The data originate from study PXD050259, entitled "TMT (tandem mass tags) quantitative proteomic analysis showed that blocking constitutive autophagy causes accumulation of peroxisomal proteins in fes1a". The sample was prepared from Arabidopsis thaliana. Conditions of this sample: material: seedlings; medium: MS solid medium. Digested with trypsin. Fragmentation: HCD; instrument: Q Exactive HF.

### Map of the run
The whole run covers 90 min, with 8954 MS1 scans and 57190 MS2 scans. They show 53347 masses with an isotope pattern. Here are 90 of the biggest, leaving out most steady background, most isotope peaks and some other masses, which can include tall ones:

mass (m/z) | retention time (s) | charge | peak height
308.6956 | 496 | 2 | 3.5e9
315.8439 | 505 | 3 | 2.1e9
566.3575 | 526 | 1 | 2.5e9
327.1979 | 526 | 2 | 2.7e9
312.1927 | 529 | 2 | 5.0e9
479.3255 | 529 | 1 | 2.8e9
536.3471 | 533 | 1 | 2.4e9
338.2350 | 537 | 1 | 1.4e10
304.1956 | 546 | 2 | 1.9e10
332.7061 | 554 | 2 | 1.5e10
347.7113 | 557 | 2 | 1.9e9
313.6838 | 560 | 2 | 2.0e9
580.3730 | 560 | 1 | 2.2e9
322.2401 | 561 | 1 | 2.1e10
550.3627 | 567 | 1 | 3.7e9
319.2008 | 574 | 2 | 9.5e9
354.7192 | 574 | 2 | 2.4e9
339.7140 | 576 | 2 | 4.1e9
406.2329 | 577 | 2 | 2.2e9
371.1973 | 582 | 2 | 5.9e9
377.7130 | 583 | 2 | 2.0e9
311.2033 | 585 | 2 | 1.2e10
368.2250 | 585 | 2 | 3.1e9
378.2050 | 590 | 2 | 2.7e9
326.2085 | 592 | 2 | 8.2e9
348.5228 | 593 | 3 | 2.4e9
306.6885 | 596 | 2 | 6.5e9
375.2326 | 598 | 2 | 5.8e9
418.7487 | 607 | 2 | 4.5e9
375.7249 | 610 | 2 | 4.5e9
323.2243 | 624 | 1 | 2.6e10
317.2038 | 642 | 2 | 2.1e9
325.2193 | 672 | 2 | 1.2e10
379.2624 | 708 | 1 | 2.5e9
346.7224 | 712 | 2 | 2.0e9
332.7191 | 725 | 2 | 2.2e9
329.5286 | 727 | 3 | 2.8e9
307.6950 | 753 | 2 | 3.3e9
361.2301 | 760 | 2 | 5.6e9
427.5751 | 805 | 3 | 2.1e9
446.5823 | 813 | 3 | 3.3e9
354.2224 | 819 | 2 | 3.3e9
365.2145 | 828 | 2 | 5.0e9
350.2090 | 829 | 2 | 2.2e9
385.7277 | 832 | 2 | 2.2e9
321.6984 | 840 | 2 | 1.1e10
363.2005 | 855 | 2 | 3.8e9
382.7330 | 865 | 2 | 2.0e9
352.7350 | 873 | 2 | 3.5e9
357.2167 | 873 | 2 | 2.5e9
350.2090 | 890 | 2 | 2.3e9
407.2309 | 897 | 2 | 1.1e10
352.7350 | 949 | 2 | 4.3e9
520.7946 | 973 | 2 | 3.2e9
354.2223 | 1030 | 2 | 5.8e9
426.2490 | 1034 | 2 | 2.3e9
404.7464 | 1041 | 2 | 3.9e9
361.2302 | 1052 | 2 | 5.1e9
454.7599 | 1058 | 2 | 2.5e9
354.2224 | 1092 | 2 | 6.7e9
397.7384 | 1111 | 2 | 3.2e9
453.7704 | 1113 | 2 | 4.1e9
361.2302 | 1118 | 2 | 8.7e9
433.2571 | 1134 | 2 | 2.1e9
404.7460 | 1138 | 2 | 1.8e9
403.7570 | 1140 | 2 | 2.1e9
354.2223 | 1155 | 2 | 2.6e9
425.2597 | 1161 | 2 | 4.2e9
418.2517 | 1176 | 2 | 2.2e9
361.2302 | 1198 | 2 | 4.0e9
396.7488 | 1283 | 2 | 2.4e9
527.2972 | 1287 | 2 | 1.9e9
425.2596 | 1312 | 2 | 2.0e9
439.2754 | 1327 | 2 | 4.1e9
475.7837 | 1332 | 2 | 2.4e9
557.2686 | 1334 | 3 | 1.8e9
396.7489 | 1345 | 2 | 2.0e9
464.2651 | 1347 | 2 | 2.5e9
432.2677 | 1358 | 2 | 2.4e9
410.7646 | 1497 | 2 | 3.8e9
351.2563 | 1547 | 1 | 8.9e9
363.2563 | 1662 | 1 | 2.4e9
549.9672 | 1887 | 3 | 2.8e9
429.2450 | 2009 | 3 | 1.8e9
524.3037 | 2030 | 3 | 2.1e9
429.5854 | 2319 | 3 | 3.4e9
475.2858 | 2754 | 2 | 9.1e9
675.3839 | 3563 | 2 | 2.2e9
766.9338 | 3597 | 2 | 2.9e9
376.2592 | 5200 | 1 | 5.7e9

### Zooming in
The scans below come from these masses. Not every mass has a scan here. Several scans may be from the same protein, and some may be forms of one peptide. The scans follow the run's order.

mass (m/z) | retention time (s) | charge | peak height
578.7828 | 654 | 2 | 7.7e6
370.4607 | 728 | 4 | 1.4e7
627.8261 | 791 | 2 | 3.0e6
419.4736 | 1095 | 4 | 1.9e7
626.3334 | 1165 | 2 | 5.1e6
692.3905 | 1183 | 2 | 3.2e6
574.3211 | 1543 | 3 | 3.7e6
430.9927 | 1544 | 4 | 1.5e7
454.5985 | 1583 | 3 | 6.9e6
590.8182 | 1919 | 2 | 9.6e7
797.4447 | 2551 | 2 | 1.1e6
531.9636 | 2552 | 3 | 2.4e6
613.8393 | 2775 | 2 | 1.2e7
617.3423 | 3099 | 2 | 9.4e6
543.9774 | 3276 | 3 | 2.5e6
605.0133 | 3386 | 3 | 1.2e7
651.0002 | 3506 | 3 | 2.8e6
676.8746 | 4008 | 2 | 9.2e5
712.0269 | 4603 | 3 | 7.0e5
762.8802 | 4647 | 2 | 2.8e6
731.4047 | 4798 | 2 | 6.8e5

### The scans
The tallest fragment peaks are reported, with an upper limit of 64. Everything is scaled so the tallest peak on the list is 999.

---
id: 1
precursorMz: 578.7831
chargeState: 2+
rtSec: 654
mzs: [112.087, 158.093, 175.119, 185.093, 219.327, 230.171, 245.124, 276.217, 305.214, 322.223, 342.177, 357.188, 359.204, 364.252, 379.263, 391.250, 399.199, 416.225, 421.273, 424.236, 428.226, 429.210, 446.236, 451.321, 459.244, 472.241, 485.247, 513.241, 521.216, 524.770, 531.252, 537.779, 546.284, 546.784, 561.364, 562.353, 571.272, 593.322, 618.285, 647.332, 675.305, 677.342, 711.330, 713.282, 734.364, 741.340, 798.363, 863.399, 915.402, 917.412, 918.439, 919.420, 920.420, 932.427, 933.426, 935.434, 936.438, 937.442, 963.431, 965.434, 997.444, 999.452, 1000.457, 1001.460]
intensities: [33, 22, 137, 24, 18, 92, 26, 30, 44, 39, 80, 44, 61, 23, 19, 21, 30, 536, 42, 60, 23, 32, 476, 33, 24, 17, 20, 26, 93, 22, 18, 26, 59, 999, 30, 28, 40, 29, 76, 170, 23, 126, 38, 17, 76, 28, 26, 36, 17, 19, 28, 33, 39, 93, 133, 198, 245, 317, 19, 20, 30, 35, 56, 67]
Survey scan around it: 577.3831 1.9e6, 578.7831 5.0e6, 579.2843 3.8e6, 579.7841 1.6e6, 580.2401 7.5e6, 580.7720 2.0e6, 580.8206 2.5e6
Candidate: (tmtpro)-GSM(ox)DSPSR (90%)
From: Exocyst complex component SEC5A (SEC5A, Q8S3U9)
What each peak is:
112.087  R-NH3 immonium
158.093  y1-NH3
175.119  y1
245.124  y2-NH3
305.214  tag ion
342.177  y3-NH3
359.204  y3
421.273  a2
428.226  y4-H2O
429.210  y4-NH3
446.236  y4
546.784  parent-CH4SO^2
647.332  b4-CH4SO
711.330  b4
734.364  b5-CH4SO
798.363  b5

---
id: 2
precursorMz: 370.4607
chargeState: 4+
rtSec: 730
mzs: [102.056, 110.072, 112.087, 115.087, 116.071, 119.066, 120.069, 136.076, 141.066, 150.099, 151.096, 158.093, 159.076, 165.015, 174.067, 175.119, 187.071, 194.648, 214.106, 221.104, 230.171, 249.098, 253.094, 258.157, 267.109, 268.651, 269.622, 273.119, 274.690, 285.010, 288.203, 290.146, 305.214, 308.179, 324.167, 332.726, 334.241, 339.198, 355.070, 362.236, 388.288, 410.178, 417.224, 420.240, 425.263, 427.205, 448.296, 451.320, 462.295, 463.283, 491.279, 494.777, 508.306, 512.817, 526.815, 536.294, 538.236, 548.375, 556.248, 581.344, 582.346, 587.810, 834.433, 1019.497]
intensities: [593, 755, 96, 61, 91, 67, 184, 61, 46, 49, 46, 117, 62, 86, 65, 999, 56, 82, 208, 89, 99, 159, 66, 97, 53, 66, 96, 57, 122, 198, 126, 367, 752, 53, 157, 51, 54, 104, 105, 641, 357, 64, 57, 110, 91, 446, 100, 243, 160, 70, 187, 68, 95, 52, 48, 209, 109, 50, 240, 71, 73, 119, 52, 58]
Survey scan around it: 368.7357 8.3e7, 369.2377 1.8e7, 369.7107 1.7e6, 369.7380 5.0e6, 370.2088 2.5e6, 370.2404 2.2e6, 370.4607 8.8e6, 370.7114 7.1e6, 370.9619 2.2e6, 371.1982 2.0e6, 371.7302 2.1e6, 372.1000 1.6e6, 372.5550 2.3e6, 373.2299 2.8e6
Candidate: (tmtpro)-GEK(tmtpro)EHDR (99%)
From: Peroxidase 42 (PER42, Q9SB81)
What each peak is:
102.056  E immonium
110.072  H immonium
112.087  R-NH3 immonium
158.093  y1-NH3
175.119  y1
214.106  y3^2
249.098  internal-EH-H2O
253.094  internal-HD
267.109  internal-EH
269.622  y4-H2O^2
273.119  y2-NH3
290.146  y2
305.214  tag ion
334.241  a1
362.236  b1
410.178  y3-NH3
427.205  y3
462.295  b3^2
463.283  a2
491.279  b2
494.777  y5^2
526.815  b4^2
538.236  y4-H2O
556.248  y4

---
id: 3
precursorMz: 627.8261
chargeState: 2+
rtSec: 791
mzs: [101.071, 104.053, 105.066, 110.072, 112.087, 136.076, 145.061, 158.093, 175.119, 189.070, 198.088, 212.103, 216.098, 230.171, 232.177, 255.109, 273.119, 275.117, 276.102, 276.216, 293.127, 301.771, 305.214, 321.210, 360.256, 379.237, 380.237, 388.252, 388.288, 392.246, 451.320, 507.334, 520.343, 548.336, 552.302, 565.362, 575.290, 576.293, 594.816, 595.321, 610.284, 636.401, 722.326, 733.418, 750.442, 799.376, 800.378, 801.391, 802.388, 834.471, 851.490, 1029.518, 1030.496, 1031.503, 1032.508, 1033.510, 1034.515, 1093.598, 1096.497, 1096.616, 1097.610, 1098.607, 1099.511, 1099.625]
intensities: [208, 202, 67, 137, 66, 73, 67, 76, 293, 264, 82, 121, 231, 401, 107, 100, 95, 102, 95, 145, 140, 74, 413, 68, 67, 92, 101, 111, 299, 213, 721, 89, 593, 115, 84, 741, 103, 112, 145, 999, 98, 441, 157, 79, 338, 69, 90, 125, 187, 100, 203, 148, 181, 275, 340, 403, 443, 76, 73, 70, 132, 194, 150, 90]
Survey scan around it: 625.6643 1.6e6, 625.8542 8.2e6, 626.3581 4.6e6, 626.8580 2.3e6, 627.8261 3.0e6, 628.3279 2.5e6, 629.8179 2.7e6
Candidate: MGSQTNANK(tmtpro) (99%)
From: Ras-related protein RABD1 (RABD1, Q9ZRE2)
What each peak is:
101.071  Q immonium
104.053  M immonium
189.070  b2
255.109  internal-GSQ-H2O
273.119  internal-GSQ
276.102  b3
305.214  tag ion
451.320  y1
548.336  y2-NH3
565.362  y2
636.401  y3
733.418  y4-NH3
750.442  y4
834.471  y5-NH3
851.490  y5

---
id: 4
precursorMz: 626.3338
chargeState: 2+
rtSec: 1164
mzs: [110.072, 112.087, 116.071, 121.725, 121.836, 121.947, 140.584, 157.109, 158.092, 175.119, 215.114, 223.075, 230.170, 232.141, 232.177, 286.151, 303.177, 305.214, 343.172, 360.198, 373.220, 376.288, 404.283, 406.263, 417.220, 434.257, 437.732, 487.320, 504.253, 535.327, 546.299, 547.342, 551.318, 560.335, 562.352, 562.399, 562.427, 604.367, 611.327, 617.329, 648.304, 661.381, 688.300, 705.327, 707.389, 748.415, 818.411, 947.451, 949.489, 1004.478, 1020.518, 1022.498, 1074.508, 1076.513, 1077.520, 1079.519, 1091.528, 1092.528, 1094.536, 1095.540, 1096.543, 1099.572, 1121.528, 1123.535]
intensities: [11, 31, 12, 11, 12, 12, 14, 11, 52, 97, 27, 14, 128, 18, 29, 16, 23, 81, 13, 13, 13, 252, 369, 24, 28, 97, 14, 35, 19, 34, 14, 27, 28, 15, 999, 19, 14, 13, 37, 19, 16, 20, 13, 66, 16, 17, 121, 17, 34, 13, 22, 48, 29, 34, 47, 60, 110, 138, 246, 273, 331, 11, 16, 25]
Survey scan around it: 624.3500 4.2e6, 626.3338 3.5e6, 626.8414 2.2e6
Candidate: (tmtpro)-EIGGSSGGAGR (99%)
From: Exocyst complex component SEC5A (SEC5A, Q8S3U9)
What each peak is:
112.087  R-NH3 immonium
157.109  y1-H2O
158.092  y1-NH3
175.119  y1
215.114  y2-NH3
232.141  y2
286.151  y3-NH3
303.177  y3
305.214  tag ion
343.172  y4-NH3
360.198  y4
406.263  a1
417.220  y5
434.257  b1
504.253  y6
547.342  b2
604.367  b3
617.329  parent-H2O^2
648.304  y8
661.381  b4
688.300  y9-NH3
705.327  y9
748.415  b5
818.411  y10
949.489  b8
1020.518  b9

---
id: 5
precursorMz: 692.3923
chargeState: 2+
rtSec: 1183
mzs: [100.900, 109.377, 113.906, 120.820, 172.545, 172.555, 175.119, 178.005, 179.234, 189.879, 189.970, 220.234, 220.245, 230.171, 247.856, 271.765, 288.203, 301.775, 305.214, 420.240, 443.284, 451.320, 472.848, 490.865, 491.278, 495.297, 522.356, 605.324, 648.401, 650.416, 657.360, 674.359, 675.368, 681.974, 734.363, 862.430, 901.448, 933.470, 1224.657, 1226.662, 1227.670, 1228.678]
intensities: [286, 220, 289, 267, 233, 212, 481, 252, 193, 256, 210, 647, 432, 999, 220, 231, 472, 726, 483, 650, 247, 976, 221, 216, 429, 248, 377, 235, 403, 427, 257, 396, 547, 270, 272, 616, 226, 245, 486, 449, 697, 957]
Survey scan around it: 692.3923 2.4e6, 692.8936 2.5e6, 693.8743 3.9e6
Candidate: (tmtpro)-DANEQAK(tmtpro) (99%)
From: Mitochondrial proton/calcium exchanger protein (LETM2, F4IBH5)
What each peak is:
305.214  tag ion
420.240  b1
451.320  y1
491.278  b2
522.356  y2
605.324  b3
650.416  y3
734.363  b4
862.430  b5

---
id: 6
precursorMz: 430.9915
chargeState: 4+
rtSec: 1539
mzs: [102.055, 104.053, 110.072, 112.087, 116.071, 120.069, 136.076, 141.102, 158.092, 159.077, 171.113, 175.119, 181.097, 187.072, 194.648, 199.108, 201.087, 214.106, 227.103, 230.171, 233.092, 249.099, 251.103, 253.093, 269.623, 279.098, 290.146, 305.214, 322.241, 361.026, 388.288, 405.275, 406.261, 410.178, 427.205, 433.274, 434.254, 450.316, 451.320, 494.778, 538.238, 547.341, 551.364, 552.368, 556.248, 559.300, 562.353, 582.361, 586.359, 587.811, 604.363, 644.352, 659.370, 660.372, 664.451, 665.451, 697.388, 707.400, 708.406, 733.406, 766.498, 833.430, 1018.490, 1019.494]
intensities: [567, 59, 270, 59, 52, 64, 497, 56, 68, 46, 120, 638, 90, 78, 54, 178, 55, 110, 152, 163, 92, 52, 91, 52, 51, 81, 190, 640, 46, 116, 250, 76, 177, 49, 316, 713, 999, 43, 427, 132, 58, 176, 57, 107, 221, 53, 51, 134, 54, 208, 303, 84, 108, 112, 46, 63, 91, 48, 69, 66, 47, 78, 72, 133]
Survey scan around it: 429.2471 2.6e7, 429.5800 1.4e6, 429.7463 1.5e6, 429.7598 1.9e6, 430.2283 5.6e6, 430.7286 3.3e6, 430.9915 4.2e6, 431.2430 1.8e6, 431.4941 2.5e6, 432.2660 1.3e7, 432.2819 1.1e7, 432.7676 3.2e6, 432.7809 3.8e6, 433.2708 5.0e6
Compared with scan 2, the neutral mass is about 242.12 Da heavier. The peaks in common include scan 2's y1, y2, y3, y3^2, y4 and y5^2. Moved by the same mass: scan 2's b1 to 604.363 (b3 here), b2 to 733.406 (b4 here).
Candidate: (tmtpro)-ELGEK(tmtpro)EHDR (99%)
From: Peroxidase 42 (PER42, Q9SB81)
What each peak is:
102.055  E immonium
110.072  H immonium
112.087  R-NH3 immonium
158.092  y1-NH3
159.077  internal-GE-CO
171.113  internal-LG
175.119  y1
187.072  internal-GE
214.106  y3^2
253.093  internal-HD
269.623  y4-H2O^2
290.146  y2
305.214  tag ion
406.261  a1
410.178  y3-NH3
427.205  y3
434.254  b1
494.778  y5^2
538.238  y4-H2O
547.341  b2
556.248  y4
559.300  y6^2
562.353  internal-EK(tmtpro)
587.811  y7^2
604.363  b3
644.352  y8^2
707.400  b7-H2O^2
733.406  b4

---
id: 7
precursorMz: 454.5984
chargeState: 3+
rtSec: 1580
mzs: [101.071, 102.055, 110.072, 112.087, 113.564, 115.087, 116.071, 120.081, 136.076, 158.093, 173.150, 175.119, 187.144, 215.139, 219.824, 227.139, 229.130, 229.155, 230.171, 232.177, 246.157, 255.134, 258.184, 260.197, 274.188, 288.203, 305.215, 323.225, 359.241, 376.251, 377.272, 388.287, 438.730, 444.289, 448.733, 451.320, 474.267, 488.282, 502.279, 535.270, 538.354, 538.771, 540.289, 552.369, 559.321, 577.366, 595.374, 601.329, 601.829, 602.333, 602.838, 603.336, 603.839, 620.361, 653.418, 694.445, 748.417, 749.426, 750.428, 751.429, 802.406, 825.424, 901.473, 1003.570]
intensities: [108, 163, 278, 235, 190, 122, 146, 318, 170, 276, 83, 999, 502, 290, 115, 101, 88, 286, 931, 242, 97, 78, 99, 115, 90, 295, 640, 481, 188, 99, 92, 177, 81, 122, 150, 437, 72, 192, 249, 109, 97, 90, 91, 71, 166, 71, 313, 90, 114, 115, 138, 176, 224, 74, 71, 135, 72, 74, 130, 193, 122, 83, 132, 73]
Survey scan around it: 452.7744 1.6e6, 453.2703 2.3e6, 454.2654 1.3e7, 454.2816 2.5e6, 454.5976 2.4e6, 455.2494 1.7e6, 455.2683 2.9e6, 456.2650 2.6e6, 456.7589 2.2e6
Candidate: (tmtpro)-RVNEAELAR (99%)
From: Exocyst complex component SEC5A (SEC5A, Q8S3U9) (or a close relative)
What each peak is:
102.055  E immonium
112.087  R-NH3 immonium
158.093  y1-NH3
175.119  y1
229.130  y2-NH3
246.157  y2
305.215  tag ion
359.241  y3
488.282  y4
502.279  b6^2
559.321  y5
802.406  y7
901.473  y8

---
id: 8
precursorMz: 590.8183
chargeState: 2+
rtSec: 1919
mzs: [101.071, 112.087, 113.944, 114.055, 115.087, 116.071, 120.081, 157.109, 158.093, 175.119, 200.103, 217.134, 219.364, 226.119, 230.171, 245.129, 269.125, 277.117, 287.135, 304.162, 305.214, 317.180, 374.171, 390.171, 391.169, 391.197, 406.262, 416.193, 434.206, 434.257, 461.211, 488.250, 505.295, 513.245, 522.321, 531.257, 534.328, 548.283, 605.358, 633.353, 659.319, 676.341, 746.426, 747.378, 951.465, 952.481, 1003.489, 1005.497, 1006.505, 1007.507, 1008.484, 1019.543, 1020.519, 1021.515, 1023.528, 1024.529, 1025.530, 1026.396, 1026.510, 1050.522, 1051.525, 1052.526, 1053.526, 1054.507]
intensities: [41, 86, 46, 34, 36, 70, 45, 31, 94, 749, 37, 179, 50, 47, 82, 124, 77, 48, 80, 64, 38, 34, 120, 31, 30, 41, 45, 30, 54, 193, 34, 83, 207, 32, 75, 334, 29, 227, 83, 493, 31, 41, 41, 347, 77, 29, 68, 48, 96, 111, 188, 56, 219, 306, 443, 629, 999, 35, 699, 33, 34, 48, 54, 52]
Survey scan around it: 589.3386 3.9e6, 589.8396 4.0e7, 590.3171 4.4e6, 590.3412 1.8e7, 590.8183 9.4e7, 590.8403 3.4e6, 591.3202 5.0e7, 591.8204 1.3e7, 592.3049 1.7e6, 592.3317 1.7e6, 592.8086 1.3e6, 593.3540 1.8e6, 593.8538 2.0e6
Candidate: (tmtpro)-EAQPFER (95%)
From: Threonine--tRNA ligase, mitochondrial 1 (THRRS, O04630)
What each peak is:
101.071  Q immonium
112.087  R-NH3 immonium
120.081  F immonium
157.109  y1-H2O
158.093  y1-NH3
175.119  y1
287.135  y2-NH3
304.162  y2
305.214  tag ion
374.171  internal-PFE
406.262  a1
434.206  y3-NH3
434.257  b1
505.295  b2
531.257  y4-NH3
548.283  y4
605.358  a3
633.353  b3
659.319  y5-NH3
676.341  y5
747.378  y6

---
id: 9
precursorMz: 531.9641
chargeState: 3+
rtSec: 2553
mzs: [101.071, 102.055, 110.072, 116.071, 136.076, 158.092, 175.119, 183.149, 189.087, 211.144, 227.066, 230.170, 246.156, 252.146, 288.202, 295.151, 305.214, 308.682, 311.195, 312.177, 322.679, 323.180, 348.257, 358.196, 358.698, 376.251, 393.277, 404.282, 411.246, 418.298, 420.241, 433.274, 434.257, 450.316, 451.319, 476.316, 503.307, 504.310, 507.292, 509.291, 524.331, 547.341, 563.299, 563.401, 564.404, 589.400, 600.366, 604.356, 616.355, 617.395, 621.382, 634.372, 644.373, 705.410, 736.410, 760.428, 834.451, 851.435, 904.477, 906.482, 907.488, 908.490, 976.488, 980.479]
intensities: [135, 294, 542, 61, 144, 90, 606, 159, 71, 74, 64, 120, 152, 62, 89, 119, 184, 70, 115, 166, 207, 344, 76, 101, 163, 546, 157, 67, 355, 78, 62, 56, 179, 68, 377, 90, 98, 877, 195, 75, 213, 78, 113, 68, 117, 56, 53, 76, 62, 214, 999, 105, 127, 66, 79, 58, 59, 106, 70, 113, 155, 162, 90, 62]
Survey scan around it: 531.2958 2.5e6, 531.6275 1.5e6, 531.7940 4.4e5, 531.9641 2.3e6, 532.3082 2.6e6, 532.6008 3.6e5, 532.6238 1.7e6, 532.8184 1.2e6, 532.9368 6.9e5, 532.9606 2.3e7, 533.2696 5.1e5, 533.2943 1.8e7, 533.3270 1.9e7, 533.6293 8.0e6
Candidate: (tmtpro)-EISAETQGVVTR (90%)
From: Probable protein phosphatase 2C 42 (PP2C42, Q0V7V2)
What each peak is:
101.071  Q immonium
102.055  E immonium
158.092  y1-NH3
175.119  y1
305.214  tag ion
434.257  b1
547.341  b2
634.372  b3
705.410  b4
760.428  y7
834.451  b5
Further peaks fit a co-eluting peptide: (tmtpro)-AQLEDDPIVHR, charge 3, m/z 532.96; its peaks: y2 312.177, y3 411.246, b2 504.310, y4 524.331, b3 617.395, y5 621.382, y6 736.410, y7 851.435, b6 976.488, y8 980.479

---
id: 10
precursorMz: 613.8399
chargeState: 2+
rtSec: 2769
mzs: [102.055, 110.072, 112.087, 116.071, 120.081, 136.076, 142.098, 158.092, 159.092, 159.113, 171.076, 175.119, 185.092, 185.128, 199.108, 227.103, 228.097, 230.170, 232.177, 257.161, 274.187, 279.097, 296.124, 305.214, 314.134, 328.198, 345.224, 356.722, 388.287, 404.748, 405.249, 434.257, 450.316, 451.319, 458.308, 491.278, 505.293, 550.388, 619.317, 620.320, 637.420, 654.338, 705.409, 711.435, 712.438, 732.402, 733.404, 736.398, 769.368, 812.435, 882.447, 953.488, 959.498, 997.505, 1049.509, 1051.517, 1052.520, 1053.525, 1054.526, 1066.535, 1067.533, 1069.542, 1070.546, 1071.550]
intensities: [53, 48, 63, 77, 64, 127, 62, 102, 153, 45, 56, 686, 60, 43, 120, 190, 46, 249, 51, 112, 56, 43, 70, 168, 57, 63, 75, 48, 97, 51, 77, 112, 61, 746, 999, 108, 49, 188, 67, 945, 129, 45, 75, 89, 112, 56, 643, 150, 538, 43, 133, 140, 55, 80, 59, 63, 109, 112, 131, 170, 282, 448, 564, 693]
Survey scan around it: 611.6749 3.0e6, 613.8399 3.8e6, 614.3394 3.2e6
Candidate: (tmtpro)-GEYDLAVR (99%)
From: Exocyst complex component SEC5A (SEC5A, Q8S3U9) (or a close relative)
What each peak is:
102.055  E immonium
112.087  R-NH3 immonium
136.076  Y immonium
158.092  y1-NH3
175.119  y1
257.161  y2-NH3
274.187  y2
305.214  tag ion
328.198  y3-NH3
345.224  y3
458.308  y4
491.278  b2
654.338  b3
736.398  y6
769.368  b4
882.447  b5
953.488  b6

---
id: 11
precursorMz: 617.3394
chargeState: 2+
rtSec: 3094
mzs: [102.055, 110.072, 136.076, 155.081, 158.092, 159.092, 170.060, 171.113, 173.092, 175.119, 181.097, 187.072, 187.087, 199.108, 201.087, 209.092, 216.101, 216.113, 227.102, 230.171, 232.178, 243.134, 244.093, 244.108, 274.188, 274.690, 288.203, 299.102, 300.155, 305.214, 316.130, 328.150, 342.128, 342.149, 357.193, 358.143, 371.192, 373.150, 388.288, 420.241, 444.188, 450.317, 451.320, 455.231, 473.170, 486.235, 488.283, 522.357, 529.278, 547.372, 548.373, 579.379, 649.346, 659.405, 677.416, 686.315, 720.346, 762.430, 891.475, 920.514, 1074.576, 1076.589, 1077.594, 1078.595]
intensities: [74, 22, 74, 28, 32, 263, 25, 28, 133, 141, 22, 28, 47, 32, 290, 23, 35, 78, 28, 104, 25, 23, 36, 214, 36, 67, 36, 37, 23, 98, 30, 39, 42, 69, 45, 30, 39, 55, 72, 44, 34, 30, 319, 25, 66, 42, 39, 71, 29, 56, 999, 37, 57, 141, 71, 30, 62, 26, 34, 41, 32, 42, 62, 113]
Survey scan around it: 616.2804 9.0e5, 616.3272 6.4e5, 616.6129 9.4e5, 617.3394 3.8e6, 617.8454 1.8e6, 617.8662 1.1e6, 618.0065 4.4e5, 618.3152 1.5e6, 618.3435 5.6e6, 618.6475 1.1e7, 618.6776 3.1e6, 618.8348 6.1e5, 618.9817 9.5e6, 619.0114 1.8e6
Candidate: AEIGWEPK(tmtpro) (90%)
From: hypothetical protein (AT9943_LOCUS8909, A0A7G2EFF7)
What each peak is:
102.055  E immonium
159.092  W immonium
171.113  internal-IG
173.092  a2
199.108  internal-EP-CO
201.087  b2
209.092  internal-EP-H2O
216.113  internal-GW-CO
227.102  internal-EP
243.134  internal-EI
244.108  internal-GW
300.155  internal-EIG
305.214  tag ion
316.130  internal-WE
357.193  internal-IGW
371.192  b4
373.150  internal-GWE
451.320  y1
486.235  internal-EIGW
548.373  y2
659.405  y3-H2O
677.416  y3
686.315  b6
920.514  y5

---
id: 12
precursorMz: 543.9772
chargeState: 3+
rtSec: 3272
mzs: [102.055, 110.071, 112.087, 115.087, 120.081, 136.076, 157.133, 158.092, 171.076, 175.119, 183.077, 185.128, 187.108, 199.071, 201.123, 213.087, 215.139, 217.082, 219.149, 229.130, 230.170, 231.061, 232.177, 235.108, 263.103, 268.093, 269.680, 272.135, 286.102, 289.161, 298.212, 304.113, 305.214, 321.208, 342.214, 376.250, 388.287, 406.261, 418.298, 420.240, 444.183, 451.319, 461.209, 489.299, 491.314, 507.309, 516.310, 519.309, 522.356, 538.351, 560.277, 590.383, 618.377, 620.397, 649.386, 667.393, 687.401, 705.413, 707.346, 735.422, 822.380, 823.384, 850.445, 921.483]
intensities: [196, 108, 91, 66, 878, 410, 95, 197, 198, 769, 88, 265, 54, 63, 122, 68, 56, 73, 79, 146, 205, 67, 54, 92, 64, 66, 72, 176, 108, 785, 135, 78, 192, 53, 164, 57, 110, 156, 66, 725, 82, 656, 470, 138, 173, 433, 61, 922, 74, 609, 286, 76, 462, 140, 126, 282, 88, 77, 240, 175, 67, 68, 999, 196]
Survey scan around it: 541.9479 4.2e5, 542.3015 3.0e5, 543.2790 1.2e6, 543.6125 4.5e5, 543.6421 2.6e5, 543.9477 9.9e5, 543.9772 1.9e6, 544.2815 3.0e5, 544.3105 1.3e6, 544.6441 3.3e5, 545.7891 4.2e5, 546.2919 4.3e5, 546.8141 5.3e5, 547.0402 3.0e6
Candidate: (tmtpro)-TTIDDIESK(tmtpro) (99%)
From: Exocyst complex component SEC5A (SEC5A, Q8S3U9) (or a close relative)
What each peak is:
102.055  E immonium
269.680  y2^2
305.214  tag ion
406.261  b1
451.319  y1
489.299  b2-H2O
507.309  b2
538.351  y2
620.397  b3
649.386  y3-H2O
667.393  y3
735.422  b4
850.445  b5

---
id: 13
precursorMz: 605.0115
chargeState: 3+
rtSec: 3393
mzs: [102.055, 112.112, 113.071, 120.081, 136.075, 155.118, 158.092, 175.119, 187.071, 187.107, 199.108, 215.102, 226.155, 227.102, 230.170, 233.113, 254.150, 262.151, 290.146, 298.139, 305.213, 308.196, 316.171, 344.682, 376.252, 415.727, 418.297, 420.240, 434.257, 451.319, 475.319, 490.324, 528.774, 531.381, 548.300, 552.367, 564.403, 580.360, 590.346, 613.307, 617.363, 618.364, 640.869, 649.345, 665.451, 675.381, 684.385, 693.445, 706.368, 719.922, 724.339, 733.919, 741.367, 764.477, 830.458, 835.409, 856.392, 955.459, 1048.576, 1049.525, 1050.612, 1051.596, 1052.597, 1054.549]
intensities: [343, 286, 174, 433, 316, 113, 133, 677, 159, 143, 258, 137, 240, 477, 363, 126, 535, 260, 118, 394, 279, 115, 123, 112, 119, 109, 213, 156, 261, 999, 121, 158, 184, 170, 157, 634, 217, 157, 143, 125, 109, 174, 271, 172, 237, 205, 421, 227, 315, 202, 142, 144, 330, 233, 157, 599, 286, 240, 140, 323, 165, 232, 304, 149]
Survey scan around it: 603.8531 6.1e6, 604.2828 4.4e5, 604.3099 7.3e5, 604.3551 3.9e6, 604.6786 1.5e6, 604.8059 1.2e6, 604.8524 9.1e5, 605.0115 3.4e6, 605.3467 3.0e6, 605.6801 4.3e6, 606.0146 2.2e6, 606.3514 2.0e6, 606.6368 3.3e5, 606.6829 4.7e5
Candidate: (tmtpro)-ENTGEVDVLTK(tmtpro) (99%)
From: Signal peptidase complex catalytic subunit SEC11 (At1g52600, Q570X6)
What each peak is:
102.055  E immonium
305.213  tag ion
434.257  b1
451.319  y1
548.300  b2
552.367  y2
649.345  b3
665.451  y3
706.368  b4
835.409  b5

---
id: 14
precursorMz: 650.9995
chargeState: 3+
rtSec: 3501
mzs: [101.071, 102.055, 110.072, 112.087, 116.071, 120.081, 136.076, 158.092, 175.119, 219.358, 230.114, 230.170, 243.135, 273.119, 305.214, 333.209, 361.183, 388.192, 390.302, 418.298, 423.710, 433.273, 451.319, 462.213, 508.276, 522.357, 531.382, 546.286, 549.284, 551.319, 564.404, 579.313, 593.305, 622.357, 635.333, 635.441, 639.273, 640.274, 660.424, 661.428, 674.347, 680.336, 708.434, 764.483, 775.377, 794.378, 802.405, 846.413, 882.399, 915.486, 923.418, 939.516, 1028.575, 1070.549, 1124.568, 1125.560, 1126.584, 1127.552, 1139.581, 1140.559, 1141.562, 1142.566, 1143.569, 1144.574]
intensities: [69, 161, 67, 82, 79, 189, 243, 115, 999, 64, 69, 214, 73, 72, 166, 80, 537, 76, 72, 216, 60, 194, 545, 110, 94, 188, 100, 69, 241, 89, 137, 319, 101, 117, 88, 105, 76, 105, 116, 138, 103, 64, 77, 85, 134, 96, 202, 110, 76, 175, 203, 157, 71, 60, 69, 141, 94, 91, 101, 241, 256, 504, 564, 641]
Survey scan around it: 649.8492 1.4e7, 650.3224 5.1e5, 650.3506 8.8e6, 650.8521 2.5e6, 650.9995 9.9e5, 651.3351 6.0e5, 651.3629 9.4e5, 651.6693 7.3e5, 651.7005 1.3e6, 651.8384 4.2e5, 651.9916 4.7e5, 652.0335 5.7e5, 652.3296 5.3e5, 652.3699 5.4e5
Candidate: (tmtpro)-QC(cam)SNELLQQELER (99%)
From: Exocyst complex component SEC5A (SEC5A, Q8S3U9)
What each peak is:
101.071  Q immonium
102.055  E immonium
112.087  R-NH3 immonium
158.092  y1-NH3
175.119  y1
305.214  tag ion
433.273  b1
546.286  y4
579.313  y9^2
593.305  b2
674.347  y5
680.336  b3
794.378  b4
802.405  y6
915.486  y7
923.418  b5
1028.575  y8
Further peaks fit a co-eluting peptide: (tmtpro)-EDPEATQIEAIK(tmtpro), charge 3, m/z 651.37; its peaks: y1 451.319, b2 549.284, y2 564.404, y3 635.441, y4 764.483, b4 775.377, b5 846.413

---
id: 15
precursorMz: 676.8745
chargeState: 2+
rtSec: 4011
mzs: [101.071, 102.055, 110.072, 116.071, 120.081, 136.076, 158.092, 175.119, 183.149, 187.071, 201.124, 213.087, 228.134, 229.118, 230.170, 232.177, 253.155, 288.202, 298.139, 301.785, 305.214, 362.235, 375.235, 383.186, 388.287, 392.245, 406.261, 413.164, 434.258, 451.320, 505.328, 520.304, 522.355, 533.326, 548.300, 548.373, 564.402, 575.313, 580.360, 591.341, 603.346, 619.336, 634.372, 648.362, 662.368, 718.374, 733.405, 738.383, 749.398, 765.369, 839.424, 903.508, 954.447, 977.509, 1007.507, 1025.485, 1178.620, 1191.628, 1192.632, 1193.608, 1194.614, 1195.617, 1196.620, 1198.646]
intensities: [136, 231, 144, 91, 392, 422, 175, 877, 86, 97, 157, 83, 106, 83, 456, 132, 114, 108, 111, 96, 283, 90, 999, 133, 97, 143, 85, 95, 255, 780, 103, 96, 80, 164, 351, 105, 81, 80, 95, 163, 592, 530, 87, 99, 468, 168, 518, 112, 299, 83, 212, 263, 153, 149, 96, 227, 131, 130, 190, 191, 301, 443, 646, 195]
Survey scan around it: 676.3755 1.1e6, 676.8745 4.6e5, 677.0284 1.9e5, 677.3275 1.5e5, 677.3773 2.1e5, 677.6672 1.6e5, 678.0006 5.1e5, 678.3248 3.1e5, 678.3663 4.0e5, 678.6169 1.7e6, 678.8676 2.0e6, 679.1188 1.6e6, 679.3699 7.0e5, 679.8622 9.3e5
Candidate: (tmtpro)-SLEDLDSLR isolated at M+1 (99%)
From: hypothetical protein (AT9943_LOCUS11890, A0A7G2ESJ9)
What each peak is:
102.055  E immonium
158.092  y1-NH3
175.119  y1
288.202  y2
305.214  tag ion
375.235  y3
392.245  b1
505.328  b2
603.346  y5
634.372  b3
718.374  y6
749.398  b4
977.509  b6

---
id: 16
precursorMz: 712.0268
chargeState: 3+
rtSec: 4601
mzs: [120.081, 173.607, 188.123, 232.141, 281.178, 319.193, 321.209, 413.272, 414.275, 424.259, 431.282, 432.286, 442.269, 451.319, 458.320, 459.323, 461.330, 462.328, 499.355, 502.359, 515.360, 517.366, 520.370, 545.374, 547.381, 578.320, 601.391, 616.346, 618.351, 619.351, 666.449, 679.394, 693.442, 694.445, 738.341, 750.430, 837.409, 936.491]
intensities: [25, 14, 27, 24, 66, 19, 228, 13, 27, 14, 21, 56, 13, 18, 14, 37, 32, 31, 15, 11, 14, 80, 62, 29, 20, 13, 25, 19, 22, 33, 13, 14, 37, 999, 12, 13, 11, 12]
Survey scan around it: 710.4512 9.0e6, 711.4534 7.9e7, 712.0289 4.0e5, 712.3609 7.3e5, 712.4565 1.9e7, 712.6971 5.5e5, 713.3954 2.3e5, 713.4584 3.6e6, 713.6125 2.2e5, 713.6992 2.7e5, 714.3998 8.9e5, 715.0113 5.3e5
Candidate: unidentified

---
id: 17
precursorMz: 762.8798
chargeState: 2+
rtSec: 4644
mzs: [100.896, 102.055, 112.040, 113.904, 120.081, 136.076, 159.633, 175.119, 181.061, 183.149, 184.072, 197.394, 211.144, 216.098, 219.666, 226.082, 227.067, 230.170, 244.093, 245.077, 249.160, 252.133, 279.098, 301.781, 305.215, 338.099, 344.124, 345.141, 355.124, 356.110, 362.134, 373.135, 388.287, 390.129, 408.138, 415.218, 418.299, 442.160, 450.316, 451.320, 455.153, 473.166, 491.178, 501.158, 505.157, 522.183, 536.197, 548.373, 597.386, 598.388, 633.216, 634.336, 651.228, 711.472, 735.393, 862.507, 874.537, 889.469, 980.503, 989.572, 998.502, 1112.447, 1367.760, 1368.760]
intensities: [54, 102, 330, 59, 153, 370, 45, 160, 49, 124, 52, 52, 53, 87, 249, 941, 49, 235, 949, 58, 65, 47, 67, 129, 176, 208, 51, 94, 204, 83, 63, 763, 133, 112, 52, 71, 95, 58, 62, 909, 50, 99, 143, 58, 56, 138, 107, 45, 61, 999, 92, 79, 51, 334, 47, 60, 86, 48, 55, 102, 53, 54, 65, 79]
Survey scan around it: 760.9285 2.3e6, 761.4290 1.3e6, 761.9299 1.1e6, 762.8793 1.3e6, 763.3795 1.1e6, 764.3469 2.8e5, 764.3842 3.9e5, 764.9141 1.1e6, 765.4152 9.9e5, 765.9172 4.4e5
Candidate: (ac)-SNEYDYLFK(tmtpro) (99%)
From: Ras-related protein RABD1 (RABD1, Q9ZRE2)
What each peak is:
102.055  a1
120.081  F immonium
136.076  Y immonium
216.098  a2
226.082  b2-H2O
227.067  b2-NH3
244.093  b2
279.098  internal-YD
305.215  tag ion
345.141  a3
355.124  b3-H2O
356.110  b3-NH3
373.135  b3
390.129  internal-EYD-H2O
408.138  internal-EYD
442.160  internal-YDY
451.320  y1
522.183  internal-NEYD
536.197  b4
598.388  y2
633.216  b5-H2O
651.228  b5
711.472  y3
874.537  y4
989.572  y5

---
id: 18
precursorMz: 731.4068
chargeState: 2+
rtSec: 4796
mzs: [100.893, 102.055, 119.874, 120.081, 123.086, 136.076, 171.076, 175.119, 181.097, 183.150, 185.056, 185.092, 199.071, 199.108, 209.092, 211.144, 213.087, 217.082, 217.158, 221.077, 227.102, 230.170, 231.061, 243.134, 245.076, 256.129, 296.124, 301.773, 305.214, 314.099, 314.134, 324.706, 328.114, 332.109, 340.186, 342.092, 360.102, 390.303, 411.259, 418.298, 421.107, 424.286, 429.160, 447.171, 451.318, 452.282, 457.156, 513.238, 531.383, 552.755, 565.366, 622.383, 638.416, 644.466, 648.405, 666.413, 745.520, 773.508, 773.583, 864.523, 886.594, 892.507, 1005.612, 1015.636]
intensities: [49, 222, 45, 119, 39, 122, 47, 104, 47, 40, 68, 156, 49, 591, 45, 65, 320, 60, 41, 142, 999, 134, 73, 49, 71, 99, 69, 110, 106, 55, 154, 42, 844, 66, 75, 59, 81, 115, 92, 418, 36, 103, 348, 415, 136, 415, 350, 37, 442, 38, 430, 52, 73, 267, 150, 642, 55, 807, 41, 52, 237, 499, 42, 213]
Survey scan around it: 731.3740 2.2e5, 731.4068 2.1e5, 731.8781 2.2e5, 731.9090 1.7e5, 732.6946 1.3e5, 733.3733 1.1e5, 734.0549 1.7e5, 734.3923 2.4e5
Candidate: (tmtpro)-LLLELEPESD (99%)
From: Exocyst complex component SEC5A (SEC5A, Q8S3U9) (or a close relative)
What each peak is:
102.055  E immonium
221.077  y2
296.124  internal-PES-H2O
305.214  tag ion
314.134  internal-PES
332.109  y3-H2O
340.186  internal-LEP
390.303  a1
418.298  b1
429.160  y4-H2O
447.171  y4
531.383  b2
644.466  b3
773.508  b4
886.594  b5
1015.636  b6

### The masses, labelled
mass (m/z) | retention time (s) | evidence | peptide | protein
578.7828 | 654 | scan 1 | (tmtpro)-GSM(ox)DSPSR | SEC5A
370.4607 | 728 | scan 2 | (tmtpro)-GEK(tmtpro)EHDR | PER42
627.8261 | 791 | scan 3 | MGSQTNANK(tmtpro) | RABD1
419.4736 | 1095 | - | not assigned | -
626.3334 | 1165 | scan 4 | (tmtpro)-EIGGSSGGAGR | SEC5A
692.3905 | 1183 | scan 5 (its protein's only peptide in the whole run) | (tmtpro)-DANEQAK(tmtpro) | LETM2 (rests on one peptide)
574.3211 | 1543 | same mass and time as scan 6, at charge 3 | (tmtpro)-ELGEK(tmtpro)EHDR | PER42
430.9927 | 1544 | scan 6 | (tmtpro)-ELGEK(tmtpro)EHDR | PER42
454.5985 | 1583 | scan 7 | (tmtpro)-RVNEAELAR | SEC5A (or a close relative)
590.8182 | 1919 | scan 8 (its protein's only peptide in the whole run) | (tmtpro)-EAQPFER | THRRS (rests on one peptide)
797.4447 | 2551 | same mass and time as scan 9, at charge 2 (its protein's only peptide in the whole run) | (tmtpro)-EISAETQGVVTR | PP2C42 (rests on one peptide)
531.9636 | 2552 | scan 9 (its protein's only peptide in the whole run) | (tmtpro)-EISAETQGVVTR | PP2C42 (rests on one peptide)
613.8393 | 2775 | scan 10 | (tmtpro)-GEYDLAVR | SEC5A (or a close relative)
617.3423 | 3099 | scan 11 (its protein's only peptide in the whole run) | AEIGWEPK(tmtpro) | hypothetical protein (A0A7G2EFF7) (rests on one peptide)
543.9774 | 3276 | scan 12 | (tmtpro)-TTIDDIESK(tmtpro) | SEC5A (or a close relative)
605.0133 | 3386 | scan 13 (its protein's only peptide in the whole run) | (tmtpro)-ENTGEVDVLTK(tmtpro) | Signal peptidase complex catalytic subunit SEC11 (Q570X6) (rests on one peptide)
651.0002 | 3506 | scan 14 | (tmtpro)-QC(cam)SNELLQQELER | SEC5A
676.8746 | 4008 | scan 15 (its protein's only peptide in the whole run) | (tmtpro)-SLEDLDSLR isolated at M+1 | hypothetical protein (A0A7G2ESJ9) (rests on one peptide)
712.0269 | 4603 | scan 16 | not assigned | -
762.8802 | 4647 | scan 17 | (ac)-SNEYDYLFK(tmtpro) | RABD1
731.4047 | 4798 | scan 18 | (tmtpro)-LLLELEPESD | SEC5A (or a close relative)

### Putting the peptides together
- Scans 1, 4, 7, 10, 12, 14 and 18: 7 peptides of Exocyst complex component SEC5A (SEC5A, Q8S3U9). These scans cover residues 97-107, 137-145, 284-292, 363-370, 425-434, 1022-1034 and 1064-1071 of its 1090 residues. 4 of the peptides could also come from a close relative.
- Scans 2 and 6: 2 peptides of Peroxidase 42 (PER42, Q9SB81). These scans cover residues 90-98 of its 330 residues.
- Scans 3 and 17: 2 peptides of Ras-related protein RABD1 (RABD1, Q9ZRE2). These scans cover residues 2-10 and 173-181 of its 205 residues.